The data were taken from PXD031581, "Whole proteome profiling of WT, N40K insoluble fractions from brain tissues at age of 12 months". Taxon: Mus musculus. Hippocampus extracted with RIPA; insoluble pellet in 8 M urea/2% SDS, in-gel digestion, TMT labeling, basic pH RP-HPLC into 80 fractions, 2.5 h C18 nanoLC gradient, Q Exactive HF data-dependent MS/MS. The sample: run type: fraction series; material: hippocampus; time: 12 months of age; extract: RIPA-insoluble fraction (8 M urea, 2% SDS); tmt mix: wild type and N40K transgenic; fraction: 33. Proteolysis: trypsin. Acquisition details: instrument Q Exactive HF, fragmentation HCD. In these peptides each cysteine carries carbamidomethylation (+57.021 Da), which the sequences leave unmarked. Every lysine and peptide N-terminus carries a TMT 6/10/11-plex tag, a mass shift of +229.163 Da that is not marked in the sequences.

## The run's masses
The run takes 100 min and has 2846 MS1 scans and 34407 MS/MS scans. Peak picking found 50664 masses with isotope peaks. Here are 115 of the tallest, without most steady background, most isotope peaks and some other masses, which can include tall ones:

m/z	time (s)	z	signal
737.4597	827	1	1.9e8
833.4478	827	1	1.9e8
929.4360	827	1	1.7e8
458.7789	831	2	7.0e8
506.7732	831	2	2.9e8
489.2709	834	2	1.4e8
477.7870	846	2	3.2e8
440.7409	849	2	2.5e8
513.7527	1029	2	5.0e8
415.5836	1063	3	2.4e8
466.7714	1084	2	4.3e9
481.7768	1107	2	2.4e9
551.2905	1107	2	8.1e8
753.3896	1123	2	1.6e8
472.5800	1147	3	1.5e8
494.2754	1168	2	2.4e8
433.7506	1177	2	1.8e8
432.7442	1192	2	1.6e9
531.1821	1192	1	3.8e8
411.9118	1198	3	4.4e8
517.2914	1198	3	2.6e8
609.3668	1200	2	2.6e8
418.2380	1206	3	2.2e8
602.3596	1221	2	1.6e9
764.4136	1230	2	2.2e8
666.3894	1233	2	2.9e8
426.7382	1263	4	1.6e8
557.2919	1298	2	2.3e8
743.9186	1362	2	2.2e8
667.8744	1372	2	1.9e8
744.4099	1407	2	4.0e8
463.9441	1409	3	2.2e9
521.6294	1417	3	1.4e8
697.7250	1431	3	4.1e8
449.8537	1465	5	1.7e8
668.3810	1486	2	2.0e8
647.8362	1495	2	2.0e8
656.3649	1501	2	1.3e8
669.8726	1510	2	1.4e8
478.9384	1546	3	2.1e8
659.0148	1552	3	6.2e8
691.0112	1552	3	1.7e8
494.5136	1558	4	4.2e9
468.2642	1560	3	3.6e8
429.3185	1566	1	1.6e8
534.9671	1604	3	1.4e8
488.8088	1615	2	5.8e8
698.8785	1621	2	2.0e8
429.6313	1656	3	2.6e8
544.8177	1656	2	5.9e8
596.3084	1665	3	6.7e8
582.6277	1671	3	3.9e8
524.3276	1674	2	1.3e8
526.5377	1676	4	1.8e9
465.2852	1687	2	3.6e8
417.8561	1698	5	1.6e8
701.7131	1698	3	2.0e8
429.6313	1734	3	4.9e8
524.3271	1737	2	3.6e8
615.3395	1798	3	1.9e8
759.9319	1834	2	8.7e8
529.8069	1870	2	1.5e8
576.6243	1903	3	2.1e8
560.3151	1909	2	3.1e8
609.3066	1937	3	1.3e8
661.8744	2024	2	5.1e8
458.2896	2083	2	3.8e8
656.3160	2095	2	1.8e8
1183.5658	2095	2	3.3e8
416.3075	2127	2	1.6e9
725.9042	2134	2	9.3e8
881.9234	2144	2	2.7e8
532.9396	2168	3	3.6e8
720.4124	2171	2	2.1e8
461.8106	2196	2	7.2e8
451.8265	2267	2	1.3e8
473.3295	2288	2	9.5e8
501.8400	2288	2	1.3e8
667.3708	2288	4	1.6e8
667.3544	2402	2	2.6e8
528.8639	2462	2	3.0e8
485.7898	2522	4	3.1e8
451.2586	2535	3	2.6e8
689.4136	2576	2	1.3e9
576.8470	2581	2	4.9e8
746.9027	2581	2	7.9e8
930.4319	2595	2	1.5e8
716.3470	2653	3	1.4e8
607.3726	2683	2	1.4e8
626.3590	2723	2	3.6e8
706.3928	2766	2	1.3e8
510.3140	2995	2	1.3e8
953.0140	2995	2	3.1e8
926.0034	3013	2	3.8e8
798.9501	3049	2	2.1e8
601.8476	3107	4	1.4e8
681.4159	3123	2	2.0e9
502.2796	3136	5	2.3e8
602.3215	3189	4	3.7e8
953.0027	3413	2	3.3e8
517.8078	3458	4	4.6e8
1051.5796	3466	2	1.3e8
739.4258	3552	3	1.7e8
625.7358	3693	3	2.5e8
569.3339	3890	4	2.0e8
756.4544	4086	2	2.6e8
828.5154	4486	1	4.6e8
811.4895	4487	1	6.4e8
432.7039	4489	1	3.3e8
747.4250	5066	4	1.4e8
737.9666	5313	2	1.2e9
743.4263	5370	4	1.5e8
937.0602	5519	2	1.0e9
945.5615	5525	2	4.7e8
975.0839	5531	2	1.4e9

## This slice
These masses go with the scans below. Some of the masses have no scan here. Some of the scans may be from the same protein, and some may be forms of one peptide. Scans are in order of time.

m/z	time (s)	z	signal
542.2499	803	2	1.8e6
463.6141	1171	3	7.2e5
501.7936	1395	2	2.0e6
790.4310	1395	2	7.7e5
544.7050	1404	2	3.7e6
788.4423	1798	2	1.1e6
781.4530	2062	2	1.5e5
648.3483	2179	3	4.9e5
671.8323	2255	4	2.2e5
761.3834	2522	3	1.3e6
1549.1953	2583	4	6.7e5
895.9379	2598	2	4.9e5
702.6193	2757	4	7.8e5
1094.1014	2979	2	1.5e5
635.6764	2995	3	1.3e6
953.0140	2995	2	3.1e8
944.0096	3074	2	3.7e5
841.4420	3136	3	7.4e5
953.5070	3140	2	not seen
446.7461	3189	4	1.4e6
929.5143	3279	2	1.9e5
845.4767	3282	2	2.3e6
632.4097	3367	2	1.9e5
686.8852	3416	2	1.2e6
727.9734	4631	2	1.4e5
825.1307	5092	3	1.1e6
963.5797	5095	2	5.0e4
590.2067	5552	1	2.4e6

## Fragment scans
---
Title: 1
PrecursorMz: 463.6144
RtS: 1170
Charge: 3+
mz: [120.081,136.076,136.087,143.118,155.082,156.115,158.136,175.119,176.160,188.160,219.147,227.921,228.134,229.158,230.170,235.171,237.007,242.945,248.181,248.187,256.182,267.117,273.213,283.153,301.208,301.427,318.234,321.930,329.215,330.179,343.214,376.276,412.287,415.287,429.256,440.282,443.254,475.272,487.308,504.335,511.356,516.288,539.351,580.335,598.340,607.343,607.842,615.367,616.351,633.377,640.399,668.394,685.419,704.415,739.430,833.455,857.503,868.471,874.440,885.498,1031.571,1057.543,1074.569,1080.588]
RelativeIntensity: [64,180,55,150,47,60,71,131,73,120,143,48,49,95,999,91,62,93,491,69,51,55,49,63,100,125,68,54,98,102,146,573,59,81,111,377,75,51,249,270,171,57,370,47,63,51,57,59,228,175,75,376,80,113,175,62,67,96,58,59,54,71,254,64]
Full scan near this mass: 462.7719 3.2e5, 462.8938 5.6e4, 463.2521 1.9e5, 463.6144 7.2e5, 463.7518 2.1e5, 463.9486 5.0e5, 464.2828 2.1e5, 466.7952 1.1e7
What each peak is: 376.276 y1 +K, 504.335 y2 +Q, 633.377 y3 +E, 704.415 y4 +A, 833.455 y5 +E, 301.208 b1 +A, 229.158 b2^2 +R, 685.419 b4 +VE, 343.214 b4^2, 885.498 b6 +AE, 443.254 b6^2, 487.308 y2-NH3, 615.367 y3-H2O, 616.351 y3-NH3, 440.282 b2-NH3, 539.351 b3-NH3, 668.394 b4-NH3, 739.430 b5-NH3, 868.471 b6-NH3, 273.213 a1, 857.503 a6, 230.170 tag ion
Matches:
1. ARVEAEQK - 0.99
From: Caldesmon 1 (Cald1, E9QA15)

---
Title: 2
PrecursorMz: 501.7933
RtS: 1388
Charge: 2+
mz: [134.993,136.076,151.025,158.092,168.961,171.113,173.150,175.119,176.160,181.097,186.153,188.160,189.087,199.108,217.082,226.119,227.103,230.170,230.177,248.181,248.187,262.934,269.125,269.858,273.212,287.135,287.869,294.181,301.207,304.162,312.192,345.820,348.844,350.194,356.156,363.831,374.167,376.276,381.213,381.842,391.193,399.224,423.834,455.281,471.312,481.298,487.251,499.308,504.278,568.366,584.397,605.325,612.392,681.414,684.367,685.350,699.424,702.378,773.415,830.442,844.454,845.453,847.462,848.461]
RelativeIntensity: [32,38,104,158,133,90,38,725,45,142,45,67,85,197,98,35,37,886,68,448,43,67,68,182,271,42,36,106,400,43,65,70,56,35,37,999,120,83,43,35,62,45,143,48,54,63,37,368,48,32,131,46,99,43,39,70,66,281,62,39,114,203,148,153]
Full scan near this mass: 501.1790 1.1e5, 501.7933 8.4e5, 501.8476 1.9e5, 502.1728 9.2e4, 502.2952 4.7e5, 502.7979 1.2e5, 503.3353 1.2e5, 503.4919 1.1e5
What each peak is: 175.119 y1 +R, 304.162 y2 +E, 391.193 y3 +S, 504.278 y4 +I, 605.325 y5 +T, 702.378 y6 +P, 301.207 b1 +A, 499.308 b3 +PT, 612.392 b4 +I, 699.424 b5 +S, 158.092 y1-NH3, 287.135 y2-NH3, 374.167 y3-NH3, 487.251 y4-NH3, 684.367 y6-H2O, 685.350 y6-NH3, 481.298 b3-H2O, 681.414 b5-H2O, 273.212 a1, 471.312 a3, 584.397 a4, 294.181 int(PTI-H2O), 312.192 int(PTI), 399.224 int(PTIS), 230.170 tag ion
Matches:
1. APTISER - 0.99
From: Serine/threonine-protein kinase OSR1 (Oxsr1, Q6P9R2)

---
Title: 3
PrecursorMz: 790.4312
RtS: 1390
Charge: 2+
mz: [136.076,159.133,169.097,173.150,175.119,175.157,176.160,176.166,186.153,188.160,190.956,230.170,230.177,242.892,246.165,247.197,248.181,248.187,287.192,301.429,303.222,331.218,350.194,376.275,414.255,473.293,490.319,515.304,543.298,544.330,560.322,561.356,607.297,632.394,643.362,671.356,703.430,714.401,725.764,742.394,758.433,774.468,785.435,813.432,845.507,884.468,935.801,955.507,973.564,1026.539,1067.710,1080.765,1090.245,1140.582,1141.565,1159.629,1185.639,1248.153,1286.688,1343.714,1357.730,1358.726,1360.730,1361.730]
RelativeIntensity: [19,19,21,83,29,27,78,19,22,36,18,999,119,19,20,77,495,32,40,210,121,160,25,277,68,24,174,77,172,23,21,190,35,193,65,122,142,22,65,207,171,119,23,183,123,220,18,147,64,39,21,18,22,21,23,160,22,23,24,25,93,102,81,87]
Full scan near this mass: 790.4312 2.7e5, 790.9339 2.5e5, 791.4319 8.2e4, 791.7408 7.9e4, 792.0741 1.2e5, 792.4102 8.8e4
What each peak is: 376.275 y1 +K, 490.319 y2 +N, 561.356 y3 +A, 632.394 y4 +A, 703.430 y5 +A, 774.468 y6 +A, 845.507 y7 +A, 973.564 y8 +Q, 331.218 b1 +T, 607.297 b3 +M(ox)E, 473.293 y2-NH3, 544.330 y3-NH3, 543.298 y9-NH3^2, 1185.639 y10-CH4SO, 414.255 b2-CH4SO, 671.356 b4-CH4SO, 742.394 b5-CH4SO, 813.432 b6-CH4SO, 884.468 b7-CH4SO, 955.507 b8-CH4SO, 1026.539 b9-CH4SO, 1140.582 b10-CH4SO, 303.222 a1, 758.433 precursor-CH4SO^2, 230.170 tag ion
Matches:
1. TM(ox)EQAAAAANK - 0.99
From: U2 small nuclear ribonucleoprotein B'' (Snrpb2, Q9CQI7)

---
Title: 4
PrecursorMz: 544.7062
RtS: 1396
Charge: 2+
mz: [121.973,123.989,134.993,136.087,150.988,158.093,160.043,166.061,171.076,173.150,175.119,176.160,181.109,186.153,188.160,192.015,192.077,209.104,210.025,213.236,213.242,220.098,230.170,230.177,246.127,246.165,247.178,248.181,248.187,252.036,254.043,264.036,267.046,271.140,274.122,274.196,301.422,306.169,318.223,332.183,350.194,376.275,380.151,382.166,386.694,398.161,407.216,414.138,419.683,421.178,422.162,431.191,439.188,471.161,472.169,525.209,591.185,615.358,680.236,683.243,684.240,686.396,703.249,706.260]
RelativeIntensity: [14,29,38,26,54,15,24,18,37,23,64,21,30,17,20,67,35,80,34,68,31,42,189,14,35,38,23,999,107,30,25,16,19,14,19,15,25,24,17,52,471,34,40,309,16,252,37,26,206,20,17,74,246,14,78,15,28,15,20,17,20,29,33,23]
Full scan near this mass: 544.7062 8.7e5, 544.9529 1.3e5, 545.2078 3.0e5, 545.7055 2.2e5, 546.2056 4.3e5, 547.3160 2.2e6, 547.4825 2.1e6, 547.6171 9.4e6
What each peak is: nothing assigned
Matches: unidentified

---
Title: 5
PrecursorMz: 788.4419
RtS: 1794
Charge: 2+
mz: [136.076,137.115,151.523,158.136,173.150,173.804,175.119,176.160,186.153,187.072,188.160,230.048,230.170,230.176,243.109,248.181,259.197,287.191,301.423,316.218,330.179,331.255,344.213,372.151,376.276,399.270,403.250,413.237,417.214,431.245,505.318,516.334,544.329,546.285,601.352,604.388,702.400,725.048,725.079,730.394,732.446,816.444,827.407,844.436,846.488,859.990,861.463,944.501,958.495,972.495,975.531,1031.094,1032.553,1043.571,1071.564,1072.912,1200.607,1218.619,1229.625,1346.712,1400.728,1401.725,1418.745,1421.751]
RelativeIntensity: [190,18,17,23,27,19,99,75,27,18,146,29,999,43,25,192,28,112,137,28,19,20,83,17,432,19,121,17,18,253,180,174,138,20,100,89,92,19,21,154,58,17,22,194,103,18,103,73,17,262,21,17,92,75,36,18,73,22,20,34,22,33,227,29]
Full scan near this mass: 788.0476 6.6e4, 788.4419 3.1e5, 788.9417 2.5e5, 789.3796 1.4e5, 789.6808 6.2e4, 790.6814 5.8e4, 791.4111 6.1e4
What each peak is: 376.276 y1 +K, 505.318 y2 +E, 604.388 y3 +V, 732.446 y4 +Q, 846.488 y5 +N, 975.531 y6 +E, 1032.553 y7 +G, 287.191 b1 +G, 344.213 b2 +G, 431.245 b3 +S, 544.329 b4 +L, 601.352 b5 +G, 730.394 b6 +E, 844.436 b7 +N, 972.495 b8 +Q, 1071.564 b9 +V, 1200.607 b10 +E, 413.237 b3-H2O, 827.407 b7-NH3, 259.197 a1, 316.218 a2, 403.250 a3, 516.334 a4, 702.400 a6, 816.444 a7, 944.501 a8, 1043.571 a9, 187.072 int(GE), 243.109 int(NQ), 372.151 int(ENQ), 230.170 tag ion
Matches:
1. GGSLGENQVEK - 0.99
From: Caldesmon 1 (Cald1, E9QA15)

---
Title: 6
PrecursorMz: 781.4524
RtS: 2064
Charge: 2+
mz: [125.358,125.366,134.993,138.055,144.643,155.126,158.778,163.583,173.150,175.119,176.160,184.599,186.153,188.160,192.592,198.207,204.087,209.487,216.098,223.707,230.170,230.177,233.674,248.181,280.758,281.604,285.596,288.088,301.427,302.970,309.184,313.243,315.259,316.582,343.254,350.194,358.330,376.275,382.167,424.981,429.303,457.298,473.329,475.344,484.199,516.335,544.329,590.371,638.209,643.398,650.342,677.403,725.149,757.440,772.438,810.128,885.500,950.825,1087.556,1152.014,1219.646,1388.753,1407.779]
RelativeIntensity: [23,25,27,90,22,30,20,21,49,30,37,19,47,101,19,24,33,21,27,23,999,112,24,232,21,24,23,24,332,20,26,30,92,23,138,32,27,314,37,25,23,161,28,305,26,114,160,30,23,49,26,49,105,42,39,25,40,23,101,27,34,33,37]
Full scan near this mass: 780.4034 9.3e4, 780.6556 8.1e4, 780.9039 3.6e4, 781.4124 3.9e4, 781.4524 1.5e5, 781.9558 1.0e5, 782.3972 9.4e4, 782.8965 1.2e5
What each peak is: 376.275 y1 +K, 475.344 y2 +V, 590.371 y3 +D, 677.403 y4 +S, 1219.646 y9, 343.254 b1 +I, 457.298 b2 +N, 544.329 b3 +S, 643.398 b4 +V, 757.440 b5 +N, 885.500 b6 +Q, 1087.556 b8 +SD, 315.259 a1, 429.303 a2, 516.335 a3, 230.170 tag ion
Matches:
1. INSVNQSDVK - 0.99
From: Nebulin (Neb, A0A571BF58)

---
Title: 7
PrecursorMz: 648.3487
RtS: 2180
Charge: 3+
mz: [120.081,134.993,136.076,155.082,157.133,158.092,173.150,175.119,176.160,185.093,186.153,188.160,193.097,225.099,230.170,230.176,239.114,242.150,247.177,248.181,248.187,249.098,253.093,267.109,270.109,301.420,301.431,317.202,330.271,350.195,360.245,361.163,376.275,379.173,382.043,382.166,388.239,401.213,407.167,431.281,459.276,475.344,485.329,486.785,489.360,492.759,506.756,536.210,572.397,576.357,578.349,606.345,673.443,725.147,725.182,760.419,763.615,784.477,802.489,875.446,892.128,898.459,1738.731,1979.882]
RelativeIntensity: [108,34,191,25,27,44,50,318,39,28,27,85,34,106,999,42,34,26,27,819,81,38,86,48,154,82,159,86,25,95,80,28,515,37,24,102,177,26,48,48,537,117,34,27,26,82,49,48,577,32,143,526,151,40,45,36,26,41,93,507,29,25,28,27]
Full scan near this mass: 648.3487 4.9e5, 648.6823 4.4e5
What each peak is: 376.275 y1 +K, 475.344 y2 +V, 572.397 y3 +P, 673.443 y4 +T, 802.489 y5 +E, 317.202 b1 +S, 388.239 b2 +A, 459.276 b3 +A, 606.345 b4 +F, 760.419 b6 +PG, 875.446 b7 +D, 506.756 b8^2 +H, 784.477 y5-H2O, 360.245 a2, 431.281 a3, 578.349 a4, 155.082 int(PG), 225.099 int(DH-CO), 239.114 int(HE-CO), 249.098 int(HE-H2O), 253.093 int(DH), 267.109 int(HE), 270.109 int(PGD), 407.167 int(PGDH), 536.210 int(PGDHE), 120.081 F immonium, 230.170 tag ion
Matches:
1. SAAFPGDHEETPVK - 0.99
From: Isoform 3 of Phosphatase and actin regulator 1 (Phactr1, Q2M3X8-3)

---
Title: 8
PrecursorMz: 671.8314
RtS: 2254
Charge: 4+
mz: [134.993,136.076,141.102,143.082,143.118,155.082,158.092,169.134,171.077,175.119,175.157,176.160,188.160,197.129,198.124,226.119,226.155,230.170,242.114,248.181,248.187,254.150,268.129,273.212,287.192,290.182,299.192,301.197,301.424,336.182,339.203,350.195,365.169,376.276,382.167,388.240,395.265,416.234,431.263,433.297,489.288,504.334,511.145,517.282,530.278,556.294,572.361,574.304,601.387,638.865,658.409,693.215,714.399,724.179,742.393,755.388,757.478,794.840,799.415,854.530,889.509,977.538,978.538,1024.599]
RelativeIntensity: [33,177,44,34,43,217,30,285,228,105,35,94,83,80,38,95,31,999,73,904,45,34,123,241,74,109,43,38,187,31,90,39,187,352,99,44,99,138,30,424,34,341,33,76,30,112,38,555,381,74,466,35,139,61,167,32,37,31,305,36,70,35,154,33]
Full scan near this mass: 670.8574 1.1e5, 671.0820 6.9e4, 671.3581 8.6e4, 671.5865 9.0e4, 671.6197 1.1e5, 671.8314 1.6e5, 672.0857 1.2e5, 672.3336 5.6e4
What each peak is: nothing assigned
Matches: unidentified

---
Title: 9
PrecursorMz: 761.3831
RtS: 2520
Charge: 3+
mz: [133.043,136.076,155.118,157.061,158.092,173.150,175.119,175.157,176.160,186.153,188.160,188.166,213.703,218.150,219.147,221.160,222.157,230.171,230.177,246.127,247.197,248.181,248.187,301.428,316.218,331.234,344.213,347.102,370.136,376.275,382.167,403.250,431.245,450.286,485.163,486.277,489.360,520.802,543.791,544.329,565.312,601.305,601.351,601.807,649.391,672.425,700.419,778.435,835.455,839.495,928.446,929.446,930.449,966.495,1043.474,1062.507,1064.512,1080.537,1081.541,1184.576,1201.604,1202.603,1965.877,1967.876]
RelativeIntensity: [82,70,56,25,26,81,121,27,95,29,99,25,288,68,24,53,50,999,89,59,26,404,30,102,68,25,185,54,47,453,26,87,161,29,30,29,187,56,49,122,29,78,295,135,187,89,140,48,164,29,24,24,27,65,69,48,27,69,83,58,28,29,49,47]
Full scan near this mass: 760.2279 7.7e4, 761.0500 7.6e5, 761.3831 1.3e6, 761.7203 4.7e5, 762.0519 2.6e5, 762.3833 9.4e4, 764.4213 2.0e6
What each peak is: 376.275 y1 +K, 489.360 y2 +L, 649.391 y3 +C, 778.435 y4 +E, 835.455 y5 +G, 966.495 y6 +M, 1080.537 y7 +N, 344.213 b1 +N, 431.245 b2 +S, 544.329 b3 +L, 601.351 b4 +G, 700.419 b5 +V, 486.277 b7^2 +RD, 543.791 b8^2 +D, 1201.604 b9 +D, 601.305 b9^2, 839.495 b6-NH3, 1184.576 b9-NH3, 316.218 a1, 403.250 a2, 672.425 a5, 347.102 int(GEC), 133.043 C(cam) immonium, 230.171 tag ion, 601.807 b9^2 iso1, 1081.541 y7 iso1, 1202.603 b9 iso1
Matches:
1. NSLGVRDDDNMGECLK isolated at M+1 - 0.98
From: Immunity-related GTPase family M protein 1 (Irgm1, Q60766)

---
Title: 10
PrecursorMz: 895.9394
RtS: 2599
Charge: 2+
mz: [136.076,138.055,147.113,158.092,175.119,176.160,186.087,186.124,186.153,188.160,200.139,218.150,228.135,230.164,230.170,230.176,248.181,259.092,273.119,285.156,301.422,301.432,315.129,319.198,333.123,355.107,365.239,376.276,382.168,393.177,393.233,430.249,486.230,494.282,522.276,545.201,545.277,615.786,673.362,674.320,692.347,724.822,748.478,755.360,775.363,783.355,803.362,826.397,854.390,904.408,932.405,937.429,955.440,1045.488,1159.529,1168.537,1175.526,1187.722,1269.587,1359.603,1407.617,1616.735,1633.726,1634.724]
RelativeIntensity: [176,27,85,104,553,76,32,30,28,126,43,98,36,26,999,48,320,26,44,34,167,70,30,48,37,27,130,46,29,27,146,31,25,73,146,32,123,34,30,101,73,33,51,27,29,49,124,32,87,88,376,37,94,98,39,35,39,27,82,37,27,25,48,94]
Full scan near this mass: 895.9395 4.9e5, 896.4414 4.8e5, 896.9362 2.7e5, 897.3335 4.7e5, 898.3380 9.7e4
What each peak is: 175.119 y1 +R, 673.362 y6, 1168.537 y10, 1269.587 y11 +T, 393.233 b1 +Y, 522.276 b2 +E, 783.355 b4 +TC, 854.390 b5 +A, 955.440 b6 +T, 1175.526 b8 +YG, 1616.735 b12, 158.092 y1-NH3, 273.119 y2-NH3, 486.230 y4-NH3, 937.429 b6-H2O, 365.239 a1, 494.282 a2, 755.360 a4, 826.397 a5, 285.156 int(GLN), 333.123 int(TCA), 393.177 int(ATYG), 136.076 Y immonium, 230.170 tag ion
Matches:
1. YETCATYGLNVDR - 0.99
From: Arf-GAP with GTPase, ANK repeat and PH domain-containing protein 2 (Agap2, Q3UHD9)

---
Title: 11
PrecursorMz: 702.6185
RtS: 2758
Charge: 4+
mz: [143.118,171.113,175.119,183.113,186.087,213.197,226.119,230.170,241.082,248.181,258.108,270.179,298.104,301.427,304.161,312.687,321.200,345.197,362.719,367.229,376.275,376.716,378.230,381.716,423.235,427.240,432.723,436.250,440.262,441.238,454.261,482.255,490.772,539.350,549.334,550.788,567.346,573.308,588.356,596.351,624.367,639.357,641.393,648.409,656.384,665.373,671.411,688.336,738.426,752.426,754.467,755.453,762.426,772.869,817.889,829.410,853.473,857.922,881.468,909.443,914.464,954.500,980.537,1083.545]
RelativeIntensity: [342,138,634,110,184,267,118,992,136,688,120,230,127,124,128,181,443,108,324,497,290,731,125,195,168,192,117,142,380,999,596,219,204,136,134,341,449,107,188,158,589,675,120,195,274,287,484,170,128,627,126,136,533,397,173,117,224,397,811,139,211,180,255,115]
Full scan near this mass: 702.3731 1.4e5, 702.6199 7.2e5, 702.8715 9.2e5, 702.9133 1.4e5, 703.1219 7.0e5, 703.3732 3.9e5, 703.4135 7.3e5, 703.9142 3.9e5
What each peak is: 175.119 y1 +R, 304.161 y2 +E, 656.384 y5 +PVR, 755.453 y6 +V, 378.230 y6^2, 550.788 y9^2 +ESE, 772.869 y14^2, 829.410 y15^2 +I, 857.922 y16^2 +G, 914.464 y17^2 +I, 367.229 b1 +H, 454.261 b2 +S, 567.346 b3 +L, 624.367 b4 +G, 312.687 b4^2, 752.426 b5 +Q, 376.716 b5^2, 881.468 b6 +E, 441.238 b6^2, 980.537 b7 +V, 490.772 b7^2, 639.357 y5-NH3, 738.426 y6-NH3, 954.500 y8-NH3, 1083.545 y9-NH3, 436.250 b2-H2O, 549.334 b3-H2O, 432.723 b6-NH3^2, 482.255 b7-NH3^2, 539.350 a3, 853.473 a6, 143.118 int(LG-CO), 171.113 int(LG), 186.087 int(GQ), 258.108 int(QE), 270.179 int(VIG), 230.170 tag ion
Matches:
1. HSLGQEVIGIGGSQDESEVPVRER - 0.99
From: 182 kDa tankyrase-1-binding protein (Tnks1bp1, P58871)

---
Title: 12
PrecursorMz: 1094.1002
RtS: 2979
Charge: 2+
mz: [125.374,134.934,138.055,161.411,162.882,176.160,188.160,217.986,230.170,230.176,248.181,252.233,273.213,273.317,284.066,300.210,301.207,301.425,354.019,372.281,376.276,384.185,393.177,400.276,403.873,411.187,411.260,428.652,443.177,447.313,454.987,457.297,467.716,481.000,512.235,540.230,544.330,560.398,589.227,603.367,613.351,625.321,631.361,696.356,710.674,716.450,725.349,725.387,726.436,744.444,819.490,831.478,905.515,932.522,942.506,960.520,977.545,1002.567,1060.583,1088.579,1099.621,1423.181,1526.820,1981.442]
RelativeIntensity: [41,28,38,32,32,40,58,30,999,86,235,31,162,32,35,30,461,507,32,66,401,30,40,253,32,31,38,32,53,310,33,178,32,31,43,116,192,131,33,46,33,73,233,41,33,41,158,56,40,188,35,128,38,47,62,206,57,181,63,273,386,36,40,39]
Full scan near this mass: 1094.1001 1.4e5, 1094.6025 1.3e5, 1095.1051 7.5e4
What each peak is: 376.276 y1 +K, 447.313 y2 +A, 560.398 y3 +L, 905.515 y6 +SEE, 1002.567 y7 +P, 1099.621 y8 +P, 301.207 b1 +A, 400.276 b2 +V, 457.297 b3 +G, 544.330 b4 +S, 631.361 b5 +S, 744.444 b6 +L, 831.478 b7 +S, 960.520 b8 +E, 1088.579 b9 +Q, 613.351 b5-H2O, 726.436 b6-H2O, 942.506 b8-H2O, 273.213 a1, 372.281 a2, 603.367 a5, 716.450 a6, 932.522 a8, 1060.583 a9, 411.187 int(PPSE), 443.177 int(PSEE), 540.230 int(PPSEE), 230.170 tag ion
Matches:
1. AVGSSLSEQPPSEELAK - 0.99
From: Signal peptide peptidase-like 2B (Sppl2b, Q3TD49)

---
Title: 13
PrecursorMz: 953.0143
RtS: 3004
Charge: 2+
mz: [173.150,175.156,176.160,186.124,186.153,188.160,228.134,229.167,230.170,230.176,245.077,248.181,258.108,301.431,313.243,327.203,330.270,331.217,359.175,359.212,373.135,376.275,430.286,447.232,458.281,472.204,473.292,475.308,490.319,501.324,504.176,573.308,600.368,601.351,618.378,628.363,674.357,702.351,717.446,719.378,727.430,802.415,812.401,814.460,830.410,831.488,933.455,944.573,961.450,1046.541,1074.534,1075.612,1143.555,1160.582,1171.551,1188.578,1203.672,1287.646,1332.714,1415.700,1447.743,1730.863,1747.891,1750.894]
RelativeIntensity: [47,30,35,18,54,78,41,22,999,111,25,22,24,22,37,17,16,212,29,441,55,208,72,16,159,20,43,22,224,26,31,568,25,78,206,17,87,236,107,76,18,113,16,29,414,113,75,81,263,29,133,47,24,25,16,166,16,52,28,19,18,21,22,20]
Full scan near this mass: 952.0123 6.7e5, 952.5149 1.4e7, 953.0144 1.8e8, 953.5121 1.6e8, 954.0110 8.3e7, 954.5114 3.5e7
What each peak is: 376.275 y1 +K, 490.319 y2 +N, 618.378 y3 +Q, 717.446 y4 +V, 831.488 y5 +N, 944.573 y6 +L, 1075.612 y7 +M, 1203.672 y8 +Q, 1332.714 y9 +E, 1447.743 y10 +D, 359.212 b1 +E, 458.281 b2 +V, 573.308 b3 +D, 702.351 b4 +E, 830.410 b5 +Q, 961.450 b6 +M, 1074.534 b7 +L, 1188.578 b8 +N, 1287.646 b9 +V, 1415.700 b10 +Q, 473.292 y2-NH3, 600.368 y3-H2O, 601.351 y3-NH3, 814.460 y5-NH3, 812.401 b5-H2O, 1171.551 b8-NH3, 331.217 a1, 430.286 a2, 674.357 a4, 802.415 a5, 933.455 a6, 1046.541 a7, 1160.582 a8, 228.134 int(LN), 245.077 int(DE), 258.108 int(EQ), 327.203 int(LNV), 359.175 int(MLN), 373.135 int(DEQ), 472.204 int(VDEQ), 504.176 int(DEQM), 230.170 tag ion
Matches:
1. EVDEQMLNVQNK - 0.99
From: Tubulin beta-4B chain (Tubb4b, P68372) (or a close relative)

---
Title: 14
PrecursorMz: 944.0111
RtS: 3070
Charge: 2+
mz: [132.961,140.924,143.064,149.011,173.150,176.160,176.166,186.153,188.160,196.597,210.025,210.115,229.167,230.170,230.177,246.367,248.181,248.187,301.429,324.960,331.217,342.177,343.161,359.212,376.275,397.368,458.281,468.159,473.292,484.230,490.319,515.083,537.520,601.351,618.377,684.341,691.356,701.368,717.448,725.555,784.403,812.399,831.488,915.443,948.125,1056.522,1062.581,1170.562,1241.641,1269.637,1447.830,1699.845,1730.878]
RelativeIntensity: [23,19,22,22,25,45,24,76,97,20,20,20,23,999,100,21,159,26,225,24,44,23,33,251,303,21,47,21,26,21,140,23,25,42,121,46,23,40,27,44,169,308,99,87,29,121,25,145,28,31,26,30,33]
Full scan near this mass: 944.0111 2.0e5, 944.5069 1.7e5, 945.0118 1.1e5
Against scan 13, the neutral mass is about 18.01 Da lighter. Shared peaks include scan 13's b1, b2, y1, y2, y3, y4 and y5. Moved by the same mass: that scan's b4 to 684.341, b5 to 812.399, b7 to 1056.522, b8 to 1170.562, b9 to 1269.637.
What each peak is: 376.275 y1 +K, 490.319 y2 +N, 618.377 y3 +Q, 717.448 y4 +V, 831.488 y5 +N, 359.212 b1 +E, 458.281 b2 +V, 684.341 b4 +D(-h2o)E, 812.399 b5 +Q, 1056.522 b7 +ML, 1170.562 b8 +N, 1269.637 b9 +V, 473.292 y2-NH3, 601.351 y3-NH3, 331.217 a1, 784.403 a5, 1241.641 a9, 342.177 int(NVQ), 230.170 tag ion
Matches:
1. EVD(-h2o)EQMLNVQNK - 0.75
2. EVDE(-h2o)QMLNVQNK - 0.15
The fragments leave the site open.
From: Tubulin beta-4B chain (Tubb4b, P68372) (or a close relative)

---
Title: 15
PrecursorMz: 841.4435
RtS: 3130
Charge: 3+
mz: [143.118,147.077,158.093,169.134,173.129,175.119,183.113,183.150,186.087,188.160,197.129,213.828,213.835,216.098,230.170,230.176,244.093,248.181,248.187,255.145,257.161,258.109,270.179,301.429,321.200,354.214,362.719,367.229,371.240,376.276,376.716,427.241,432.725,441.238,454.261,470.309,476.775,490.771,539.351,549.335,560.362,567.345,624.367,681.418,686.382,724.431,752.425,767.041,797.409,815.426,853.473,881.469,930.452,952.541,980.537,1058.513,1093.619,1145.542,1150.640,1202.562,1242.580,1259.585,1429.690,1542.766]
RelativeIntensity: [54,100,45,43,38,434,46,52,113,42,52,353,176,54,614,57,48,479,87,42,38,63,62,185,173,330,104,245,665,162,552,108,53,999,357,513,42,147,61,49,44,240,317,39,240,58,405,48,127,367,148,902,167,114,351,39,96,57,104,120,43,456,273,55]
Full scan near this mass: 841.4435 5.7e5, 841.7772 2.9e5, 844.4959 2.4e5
Against scan 11, this peptide measures about 285.14 Da lighter. Shared peaks include that scan's b4, b5, b5^2, b6, b6^2, b7, b7^2 and y1. Shifted by that mass: scan 11's y5 to 371.240 (y3 here), y6 to 470.309 (y4 here).
What each peak is: 175.119 y1 +R, 371.240 y3 +PV, 470.309 y4 +V, 686.382 y6 +SE, 815.426 y7 +E, 930.452 y8 +D, 1058.513 y9 +Q, 1145.542 y10 +S, 1202.562 y11 +G, 1259.585 y12 +G, 1429.690 y14 +GI, 1542.766 y15 +I, 367.229 b1 +H, 454.261 b2 +S, 567.345 b3 +L, 624.367 b4 +G, 752.425 b5 +Q, 376.716 b5^2, 881.469 b6 +E, 441.238 b6^2, 980.537 b7 +V, 490.771 b7^2, 1093.619 b8 +I, 1150.640 b9 +G, 158.093 y1-NH3, 257.161 y2-NH3, 354.214 y3-NH3, 797.409 y7-H2O, 549.335 b3-H2O, 432.725 b6-NH3^2, 539.351 a3, 724.431 a5, 853.473 a6, 952.541 a7, 169.134 int(VP-CO), 186.087 int(GQ), 197.129 int(VP), 216.098 int(SQ), 244.093 int(QD), 258.109 int(QE), 270.179 int(VIG), 230.170 tag ion
Matches:
1. HSLGQEVIGIGGSQDESEVPVR - 0.99
From: 182 kDa tankyrase-1-binding protein (Tnks1bp1, P58871)

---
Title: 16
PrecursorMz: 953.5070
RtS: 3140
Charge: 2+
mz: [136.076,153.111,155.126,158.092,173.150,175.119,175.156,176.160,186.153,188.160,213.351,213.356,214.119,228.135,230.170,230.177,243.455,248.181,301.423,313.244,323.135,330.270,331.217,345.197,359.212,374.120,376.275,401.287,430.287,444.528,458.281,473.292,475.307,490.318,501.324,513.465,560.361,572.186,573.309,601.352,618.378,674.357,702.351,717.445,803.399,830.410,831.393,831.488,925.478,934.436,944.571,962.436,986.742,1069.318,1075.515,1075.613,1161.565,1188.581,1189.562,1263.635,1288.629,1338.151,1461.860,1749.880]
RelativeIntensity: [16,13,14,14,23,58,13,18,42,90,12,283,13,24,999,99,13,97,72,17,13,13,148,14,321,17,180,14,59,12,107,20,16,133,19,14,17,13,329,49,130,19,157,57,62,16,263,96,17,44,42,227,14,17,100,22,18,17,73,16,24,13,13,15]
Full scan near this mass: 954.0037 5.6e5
Relative to scan 13, this peptide measures about 0.99 Da heavier. Recurring here: scan 13's b4, y1, y2, y3, y4, y5, y6 and y7. Shifted by that mass: that scan's b5 to 831.393, b6 to 962.436, b7 to 1075.515, b8 to 1189.562, b9 to 1288.629.
What each peak is: 376.275 y1 +K, 490.318 y2 +N, 618.378 y3 +Q, 717.445 y4 +V, 831.488 y5 +N, 944.571 y6 +L, 1075.613 y7 +M, 359.212 b1 +E, 458.281 b2 +V, 573.309 b3 +D, 702.351 b4 +E, 831.393 b5 +Q(deam), 962.436 b6 +M, 1075.515 b7 +L, 1189.562 b8 +N, 1288.629 b9 +V, 473.292 y2-NH3, 601.352 y3-NH3, 331.217 a1, 430.287 a2, 674.357 a4, 803.399 a5, 934.436 a6, 1161.565 a8, 214.119 int(NV), 228.135 int(LN), 374.120 int(DEQ(deam)), 230.170 tag ion
Matches:
1. EVDEQ(deam)MLNVQNK - 0.99
From: Tubulin beta-4B chain (Tubb4b, P68372) (or a close relative)

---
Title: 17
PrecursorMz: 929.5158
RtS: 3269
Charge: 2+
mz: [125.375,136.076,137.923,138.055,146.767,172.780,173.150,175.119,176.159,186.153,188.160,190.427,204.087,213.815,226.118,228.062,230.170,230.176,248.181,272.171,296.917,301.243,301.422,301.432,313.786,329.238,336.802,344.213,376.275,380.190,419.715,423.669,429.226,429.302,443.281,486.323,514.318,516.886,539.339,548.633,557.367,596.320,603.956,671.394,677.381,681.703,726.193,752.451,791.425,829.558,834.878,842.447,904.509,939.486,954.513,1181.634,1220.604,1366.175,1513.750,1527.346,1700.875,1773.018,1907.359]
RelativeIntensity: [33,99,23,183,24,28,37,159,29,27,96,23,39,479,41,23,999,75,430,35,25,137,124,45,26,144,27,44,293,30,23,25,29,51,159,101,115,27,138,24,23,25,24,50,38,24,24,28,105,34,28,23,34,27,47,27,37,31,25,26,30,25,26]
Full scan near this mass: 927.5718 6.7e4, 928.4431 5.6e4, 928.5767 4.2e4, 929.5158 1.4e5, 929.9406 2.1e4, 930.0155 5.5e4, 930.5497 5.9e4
What each peak is: 376.275 y1 +K, 539.339 y2 +Y, 752.451 y4 +NV, 954.513 y6 +SD, 1181.634 y8 +NL, 329.238 b1 +V, 443.281 b2 +N, 514.318 b3 +A, 677.381 b4 +Y, 791.425 b5 +N, 904.509 b6 +L, 1220.604 b9 +SDN, 301.243 a1, 486.323 a3, 136.076 Y immonium, 230.170 tag ion
Matches:
1. VNAYNLSDNVYK - 0.99
From: Nebulin (Neb, A0A571BF58)

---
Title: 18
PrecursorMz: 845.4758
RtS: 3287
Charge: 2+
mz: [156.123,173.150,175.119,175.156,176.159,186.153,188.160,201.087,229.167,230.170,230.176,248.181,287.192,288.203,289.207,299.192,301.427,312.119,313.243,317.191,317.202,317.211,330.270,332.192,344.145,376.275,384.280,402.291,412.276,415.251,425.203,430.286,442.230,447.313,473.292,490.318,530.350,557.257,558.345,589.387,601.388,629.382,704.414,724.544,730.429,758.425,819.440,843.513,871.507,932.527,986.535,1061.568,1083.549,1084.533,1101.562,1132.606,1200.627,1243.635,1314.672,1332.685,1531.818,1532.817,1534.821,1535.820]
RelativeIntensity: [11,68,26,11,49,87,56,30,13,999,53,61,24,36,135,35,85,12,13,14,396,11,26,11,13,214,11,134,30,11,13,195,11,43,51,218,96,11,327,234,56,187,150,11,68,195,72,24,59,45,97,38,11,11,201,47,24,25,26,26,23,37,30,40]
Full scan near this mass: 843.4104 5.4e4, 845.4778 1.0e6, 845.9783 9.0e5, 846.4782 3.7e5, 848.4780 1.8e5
What each peak is: 376.275 y1 +K, 490.318 y2 +N, 589.387 y3 +V, 704.414 y4 +D, 819.440 y5 +D, 932.527 y6 +L, 1061.568 y7 +E, 1132.606 y8 +A, 317.202 b1 +S, 430.286 b2 +L, 558.345 b3 +Q, 629.382 b4 +A, 758.425 b5 +E, 871.507 b6 +L, 986.535 b7 +D, 1101.562 b8 +D, 1200.627 b9 +V, 1314.672 b10 +N, 473.292 y2-NH3, 1243.635 y9-NH3, 412.276 b2-H2O, 1083.549 b8-H2O, 1084.533 b8-NH3, 289.207 a1, 402.291 a2, 530.350 a3, 601.388 a4, 730.429 a5, 843.513 a6, 201.087 int(AE), 344.145 int(LDD), 442.230 int(LQAE), 230.170 tag ion
Matches:
1. SLQAELDDVNK - 0.99
From: Occludin (Ocln, Q61146)

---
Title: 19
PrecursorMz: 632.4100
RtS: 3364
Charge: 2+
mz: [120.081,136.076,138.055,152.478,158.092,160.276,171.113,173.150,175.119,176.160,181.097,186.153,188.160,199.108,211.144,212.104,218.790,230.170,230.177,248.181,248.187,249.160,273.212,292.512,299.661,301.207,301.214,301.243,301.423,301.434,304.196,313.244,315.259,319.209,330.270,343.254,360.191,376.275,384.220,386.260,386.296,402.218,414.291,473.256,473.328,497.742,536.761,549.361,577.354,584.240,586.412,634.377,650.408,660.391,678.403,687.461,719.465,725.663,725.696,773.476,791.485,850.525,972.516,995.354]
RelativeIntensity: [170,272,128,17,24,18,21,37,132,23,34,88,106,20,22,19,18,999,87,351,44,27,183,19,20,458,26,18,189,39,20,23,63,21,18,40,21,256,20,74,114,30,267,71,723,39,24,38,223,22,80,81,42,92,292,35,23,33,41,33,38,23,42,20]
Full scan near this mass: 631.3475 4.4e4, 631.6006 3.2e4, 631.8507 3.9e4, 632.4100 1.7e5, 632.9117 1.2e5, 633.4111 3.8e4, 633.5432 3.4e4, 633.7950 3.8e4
What each peak is: 376.275 y1 +K, 473.328 y2 +P, 586.412 y3 +L, 687.461 y4 +T, 850.525 y5 +Y, 301.207 b1 +A, 414.291 b2 +L, 577.354 b3 +Y, 678.403 b4 +T, 791.485 b5 +L, 660.391 b4-H2O, 773.476 b5-H2O, 273.212 a1, 386.296 a2, 549.361 a3, 650.408 a4, 211.144 int(LP), 136.076 Y immonium, 230.170 tag ion
Matches:
1. ALYTLPK - 0.99
From: Nebulin (Neb, A0A571BF58)

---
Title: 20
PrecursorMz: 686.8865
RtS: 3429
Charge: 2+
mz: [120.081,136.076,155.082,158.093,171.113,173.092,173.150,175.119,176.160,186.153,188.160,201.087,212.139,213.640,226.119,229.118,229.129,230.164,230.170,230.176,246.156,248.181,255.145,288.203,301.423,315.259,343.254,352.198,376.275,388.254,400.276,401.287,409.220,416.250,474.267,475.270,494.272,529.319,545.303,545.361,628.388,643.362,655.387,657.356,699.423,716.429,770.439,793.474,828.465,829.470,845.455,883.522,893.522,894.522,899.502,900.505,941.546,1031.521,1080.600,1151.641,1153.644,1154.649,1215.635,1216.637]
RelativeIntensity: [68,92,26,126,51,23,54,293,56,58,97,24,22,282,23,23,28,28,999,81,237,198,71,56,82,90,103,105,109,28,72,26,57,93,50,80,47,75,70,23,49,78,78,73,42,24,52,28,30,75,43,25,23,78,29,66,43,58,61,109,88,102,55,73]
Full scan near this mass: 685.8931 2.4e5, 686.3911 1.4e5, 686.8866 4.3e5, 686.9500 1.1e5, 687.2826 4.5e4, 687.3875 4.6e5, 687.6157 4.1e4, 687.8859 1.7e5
What each peak is: 175.119 y1 +R, 246.156 y2 +A, 474.267 y4 +VE, 545.303 y5 +A, 343.254 b1 +L, 400.276 b2 +G, 529.319 b3 +E, 628.388 b4 +V, 699.423 b5 +A, 828.465 b6 +E, 899.502 b7 +A, 158.093 y1-NH3, 229.129 y2-NH3, 315.259 a1, 230.170 tag ion
Matches:
1. LGEVAEAVEAR - 0.99
From: Calcipressin-1 (Rcan1, Q9JHG6)

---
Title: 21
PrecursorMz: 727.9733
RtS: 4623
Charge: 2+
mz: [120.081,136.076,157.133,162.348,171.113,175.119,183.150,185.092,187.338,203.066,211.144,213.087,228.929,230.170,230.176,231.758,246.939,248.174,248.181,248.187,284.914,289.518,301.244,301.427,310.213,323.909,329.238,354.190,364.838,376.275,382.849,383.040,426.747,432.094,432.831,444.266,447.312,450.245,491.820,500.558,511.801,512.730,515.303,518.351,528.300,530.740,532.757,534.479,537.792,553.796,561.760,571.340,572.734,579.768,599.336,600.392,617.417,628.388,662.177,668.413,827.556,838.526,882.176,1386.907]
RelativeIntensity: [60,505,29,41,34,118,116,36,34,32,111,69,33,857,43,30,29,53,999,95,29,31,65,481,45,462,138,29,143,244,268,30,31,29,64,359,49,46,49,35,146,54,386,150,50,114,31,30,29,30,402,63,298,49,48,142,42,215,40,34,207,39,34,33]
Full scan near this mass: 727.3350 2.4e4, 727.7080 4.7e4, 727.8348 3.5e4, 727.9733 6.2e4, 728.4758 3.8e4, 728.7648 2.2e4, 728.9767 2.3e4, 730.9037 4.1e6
What each peak is: 376.275 y1 +K, 447.312 y2 +A, 518.351 y3 +A, 617.417 y4 +V, 827.556 y6 +PI, 329.238 b1 +V, 444.266 b2 +D, 515.303 b3 +A, 628.388 b4 +I, 838.526 b6 +PI, 600.392 y4-NH3, 301.244 a1, 310.213 int(PIV), 230.170 tag ion
Matches:
1. VDAIPIVAAK - 0.99
From: Nebulin (Neb, A0A571BF58)

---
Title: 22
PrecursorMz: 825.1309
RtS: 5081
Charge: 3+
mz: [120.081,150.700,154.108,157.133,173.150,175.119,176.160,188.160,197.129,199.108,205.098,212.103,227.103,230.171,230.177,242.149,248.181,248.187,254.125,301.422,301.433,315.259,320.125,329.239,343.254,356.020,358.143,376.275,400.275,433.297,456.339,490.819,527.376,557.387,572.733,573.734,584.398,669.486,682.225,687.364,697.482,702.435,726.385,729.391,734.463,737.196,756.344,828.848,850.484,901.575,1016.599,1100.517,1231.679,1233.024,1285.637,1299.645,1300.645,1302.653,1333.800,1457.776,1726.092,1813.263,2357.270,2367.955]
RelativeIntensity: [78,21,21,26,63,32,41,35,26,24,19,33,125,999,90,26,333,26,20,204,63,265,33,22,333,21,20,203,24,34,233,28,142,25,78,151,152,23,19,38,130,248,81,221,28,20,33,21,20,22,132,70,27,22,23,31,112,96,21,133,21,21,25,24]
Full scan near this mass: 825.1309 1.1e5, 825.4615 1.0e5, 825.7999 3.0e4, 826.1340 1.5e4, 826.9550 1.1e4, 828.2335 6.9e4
What each peak is: 376.275 y1 +K, 702.435 y4 +PTQ, 1231.679 y8, 1457.776 y10 +PE, 729.391 y10^2, 343.254 b1 +I, 456.339 b2 +L, 527.376 b3 +A, 584.398 b4 +G, 697.482 b5 +L, 901.575 b7 +GF, 1016.599 b8 +D, 315.259 a1, 669.486 a5, 199.108 int(PT), 205.098 int(GF), 227.103 int(PE), 242.149 int(LAG), 320.125 int(GFD), 358.143 int(PEM), 756.344 int(PEMQNR), 120.081 F immonium, 230.171 tag ion
Matches:
1. ILAGLGFDPEMQNRPTQK - 0.99
From: ATP-binding cassette sub-family F member 1 (Abcf1, Q6P542)

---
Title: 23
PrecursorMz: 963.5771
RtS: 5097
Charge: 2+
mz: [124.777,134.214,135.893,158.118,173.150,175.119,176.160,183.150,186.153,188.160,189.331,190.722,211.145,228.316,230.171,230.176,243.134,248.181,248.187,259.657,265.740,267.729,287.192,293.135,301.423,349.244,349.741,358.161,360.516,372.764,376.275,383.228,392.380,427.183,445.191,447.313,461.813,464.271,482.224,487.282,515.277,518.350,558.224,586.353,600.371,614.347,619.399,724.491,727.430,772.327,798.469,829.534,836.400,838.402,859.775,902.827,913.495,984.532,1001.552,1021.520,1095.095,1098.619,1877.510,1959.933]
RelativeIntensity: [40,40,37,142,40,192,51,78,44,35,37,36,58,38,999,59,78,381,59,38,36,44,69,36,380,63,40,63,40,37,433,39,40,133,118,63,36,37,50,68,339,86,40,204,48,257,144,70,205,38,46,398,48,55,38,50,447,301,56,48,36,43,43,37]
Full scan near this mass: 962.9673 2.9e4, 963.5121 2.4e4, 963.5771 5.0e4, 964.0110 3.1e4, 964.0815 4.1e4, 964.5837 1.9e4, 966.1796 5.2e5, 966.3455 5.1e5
What each peak is: 376.275 y1 +K, 447.313 y2 +A, 518.350 y3 +A, 619.399 y4 +T, 829.534 y6 +PI, 287.192 b1 +G, 515.277 b3 +NN, 614.347 b4 +V, 727.430 b5 +L, 798.469 b6 +A, 913.495 b7 +D, 984.532 b8 +A, 383.228 b2-H2O, 487.282 a3, 586.353 a4, 230.171 tag ion
Matches:
1. GNNVLADAIPITAAK - 0.99
From: Nebulin (Neb, A0A571BF58)

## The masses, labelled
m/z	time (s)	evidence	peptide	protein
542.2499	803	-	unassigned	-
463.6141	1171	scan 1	ARVEAEQK	Cald1
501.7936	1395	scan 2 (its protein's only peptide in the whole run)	APTISER	Oxsr1 (rests on one peptide)
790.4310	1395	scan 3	TM(ox)EQAAAAANK	Snrpb2
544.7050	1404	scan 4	unassigned	-
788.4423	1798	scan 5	GGSLGENQVEK	Cald1
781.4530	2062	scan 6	INSVNQSDVK	Neb
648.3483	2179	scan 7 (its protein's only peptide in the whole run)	SAAFPGDHEETPVK	Phactr1 (rests on one peptide)
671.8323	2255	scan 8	unassigned	-
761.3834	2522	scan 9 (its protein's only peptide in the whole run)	NSLGVRDDDNMGECLK isolated at M+1	Irgm1 (rests on one peptide)
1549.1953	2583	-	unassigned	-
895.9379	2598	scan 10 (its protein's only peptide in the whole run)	YETCATYGLNVDR	Agap2 (rests on one peptide)
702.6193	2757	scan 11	HSLGQEVIGIGGSQDESEVPVRER	Tnks1bp1
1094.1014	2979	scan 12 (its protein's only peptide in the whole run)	AVGSSLSEQPPSEELAK	Sppl2b (rests on one peptide)
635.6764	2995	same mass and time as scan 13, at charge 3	EVDEQMLNVQNK	Tubb4b (or a close relative)
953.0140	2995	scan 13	EVDEQMLNVQNK	Tubb4b (or a close relative)
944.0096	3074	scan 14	EVD(-h2o)EQMLNVQNK (site uncertain)	Tubb4b (or a close relative)
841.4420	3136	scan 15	HSLGQEVIGIGGSQDESEVPVR	Tnks1bp1
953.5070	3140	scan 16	EVDEQ(deam)MLNVQNK	Tubb4b (or a close relative)
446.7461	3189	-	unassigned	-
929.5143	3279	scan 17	VNAYNLSDNVYK	Neb
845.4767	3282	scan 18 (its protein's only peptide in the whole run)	SLQAELDDVNK	Ocln (rests on one peptide)
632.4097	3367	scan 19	ALYTLPK	Neb
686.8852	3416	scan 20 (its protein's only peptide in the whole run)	LGEVAEAVEAR	Rcan1 (rests on one peptide)
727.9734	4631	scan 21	VDAIPIVAAK	Neb
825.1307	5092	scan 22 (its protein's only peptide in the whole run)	ILAGLGFDPEMQNRPTQK	Abcf1 (rests on one peptide)
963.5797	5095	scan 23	GNNVLADAIPITAAK	Neb
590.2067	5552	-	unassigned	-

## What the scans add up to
- Scans 1 and 5: 2 peptides of Caldesmon 1 (Cald1, E9QA15). These scans cover residues 198-208 and 293-300 of its 768 residues.
- Scans 6, 17, 19, 21 and 23: 5 peptides of Nebulin (Neb, A0A571BF58). These scans cover residues 546-557, 1302-1316, 3255-3264, 5138-5147 and 5473-5479 of its 7523 residues.
- Scans 11 and 15: 2 peptides of 182 kDa tankyrase-1-binding protein (Tnks1bp1, P58871). These scans cover residues 795-818 of its 1720 residues.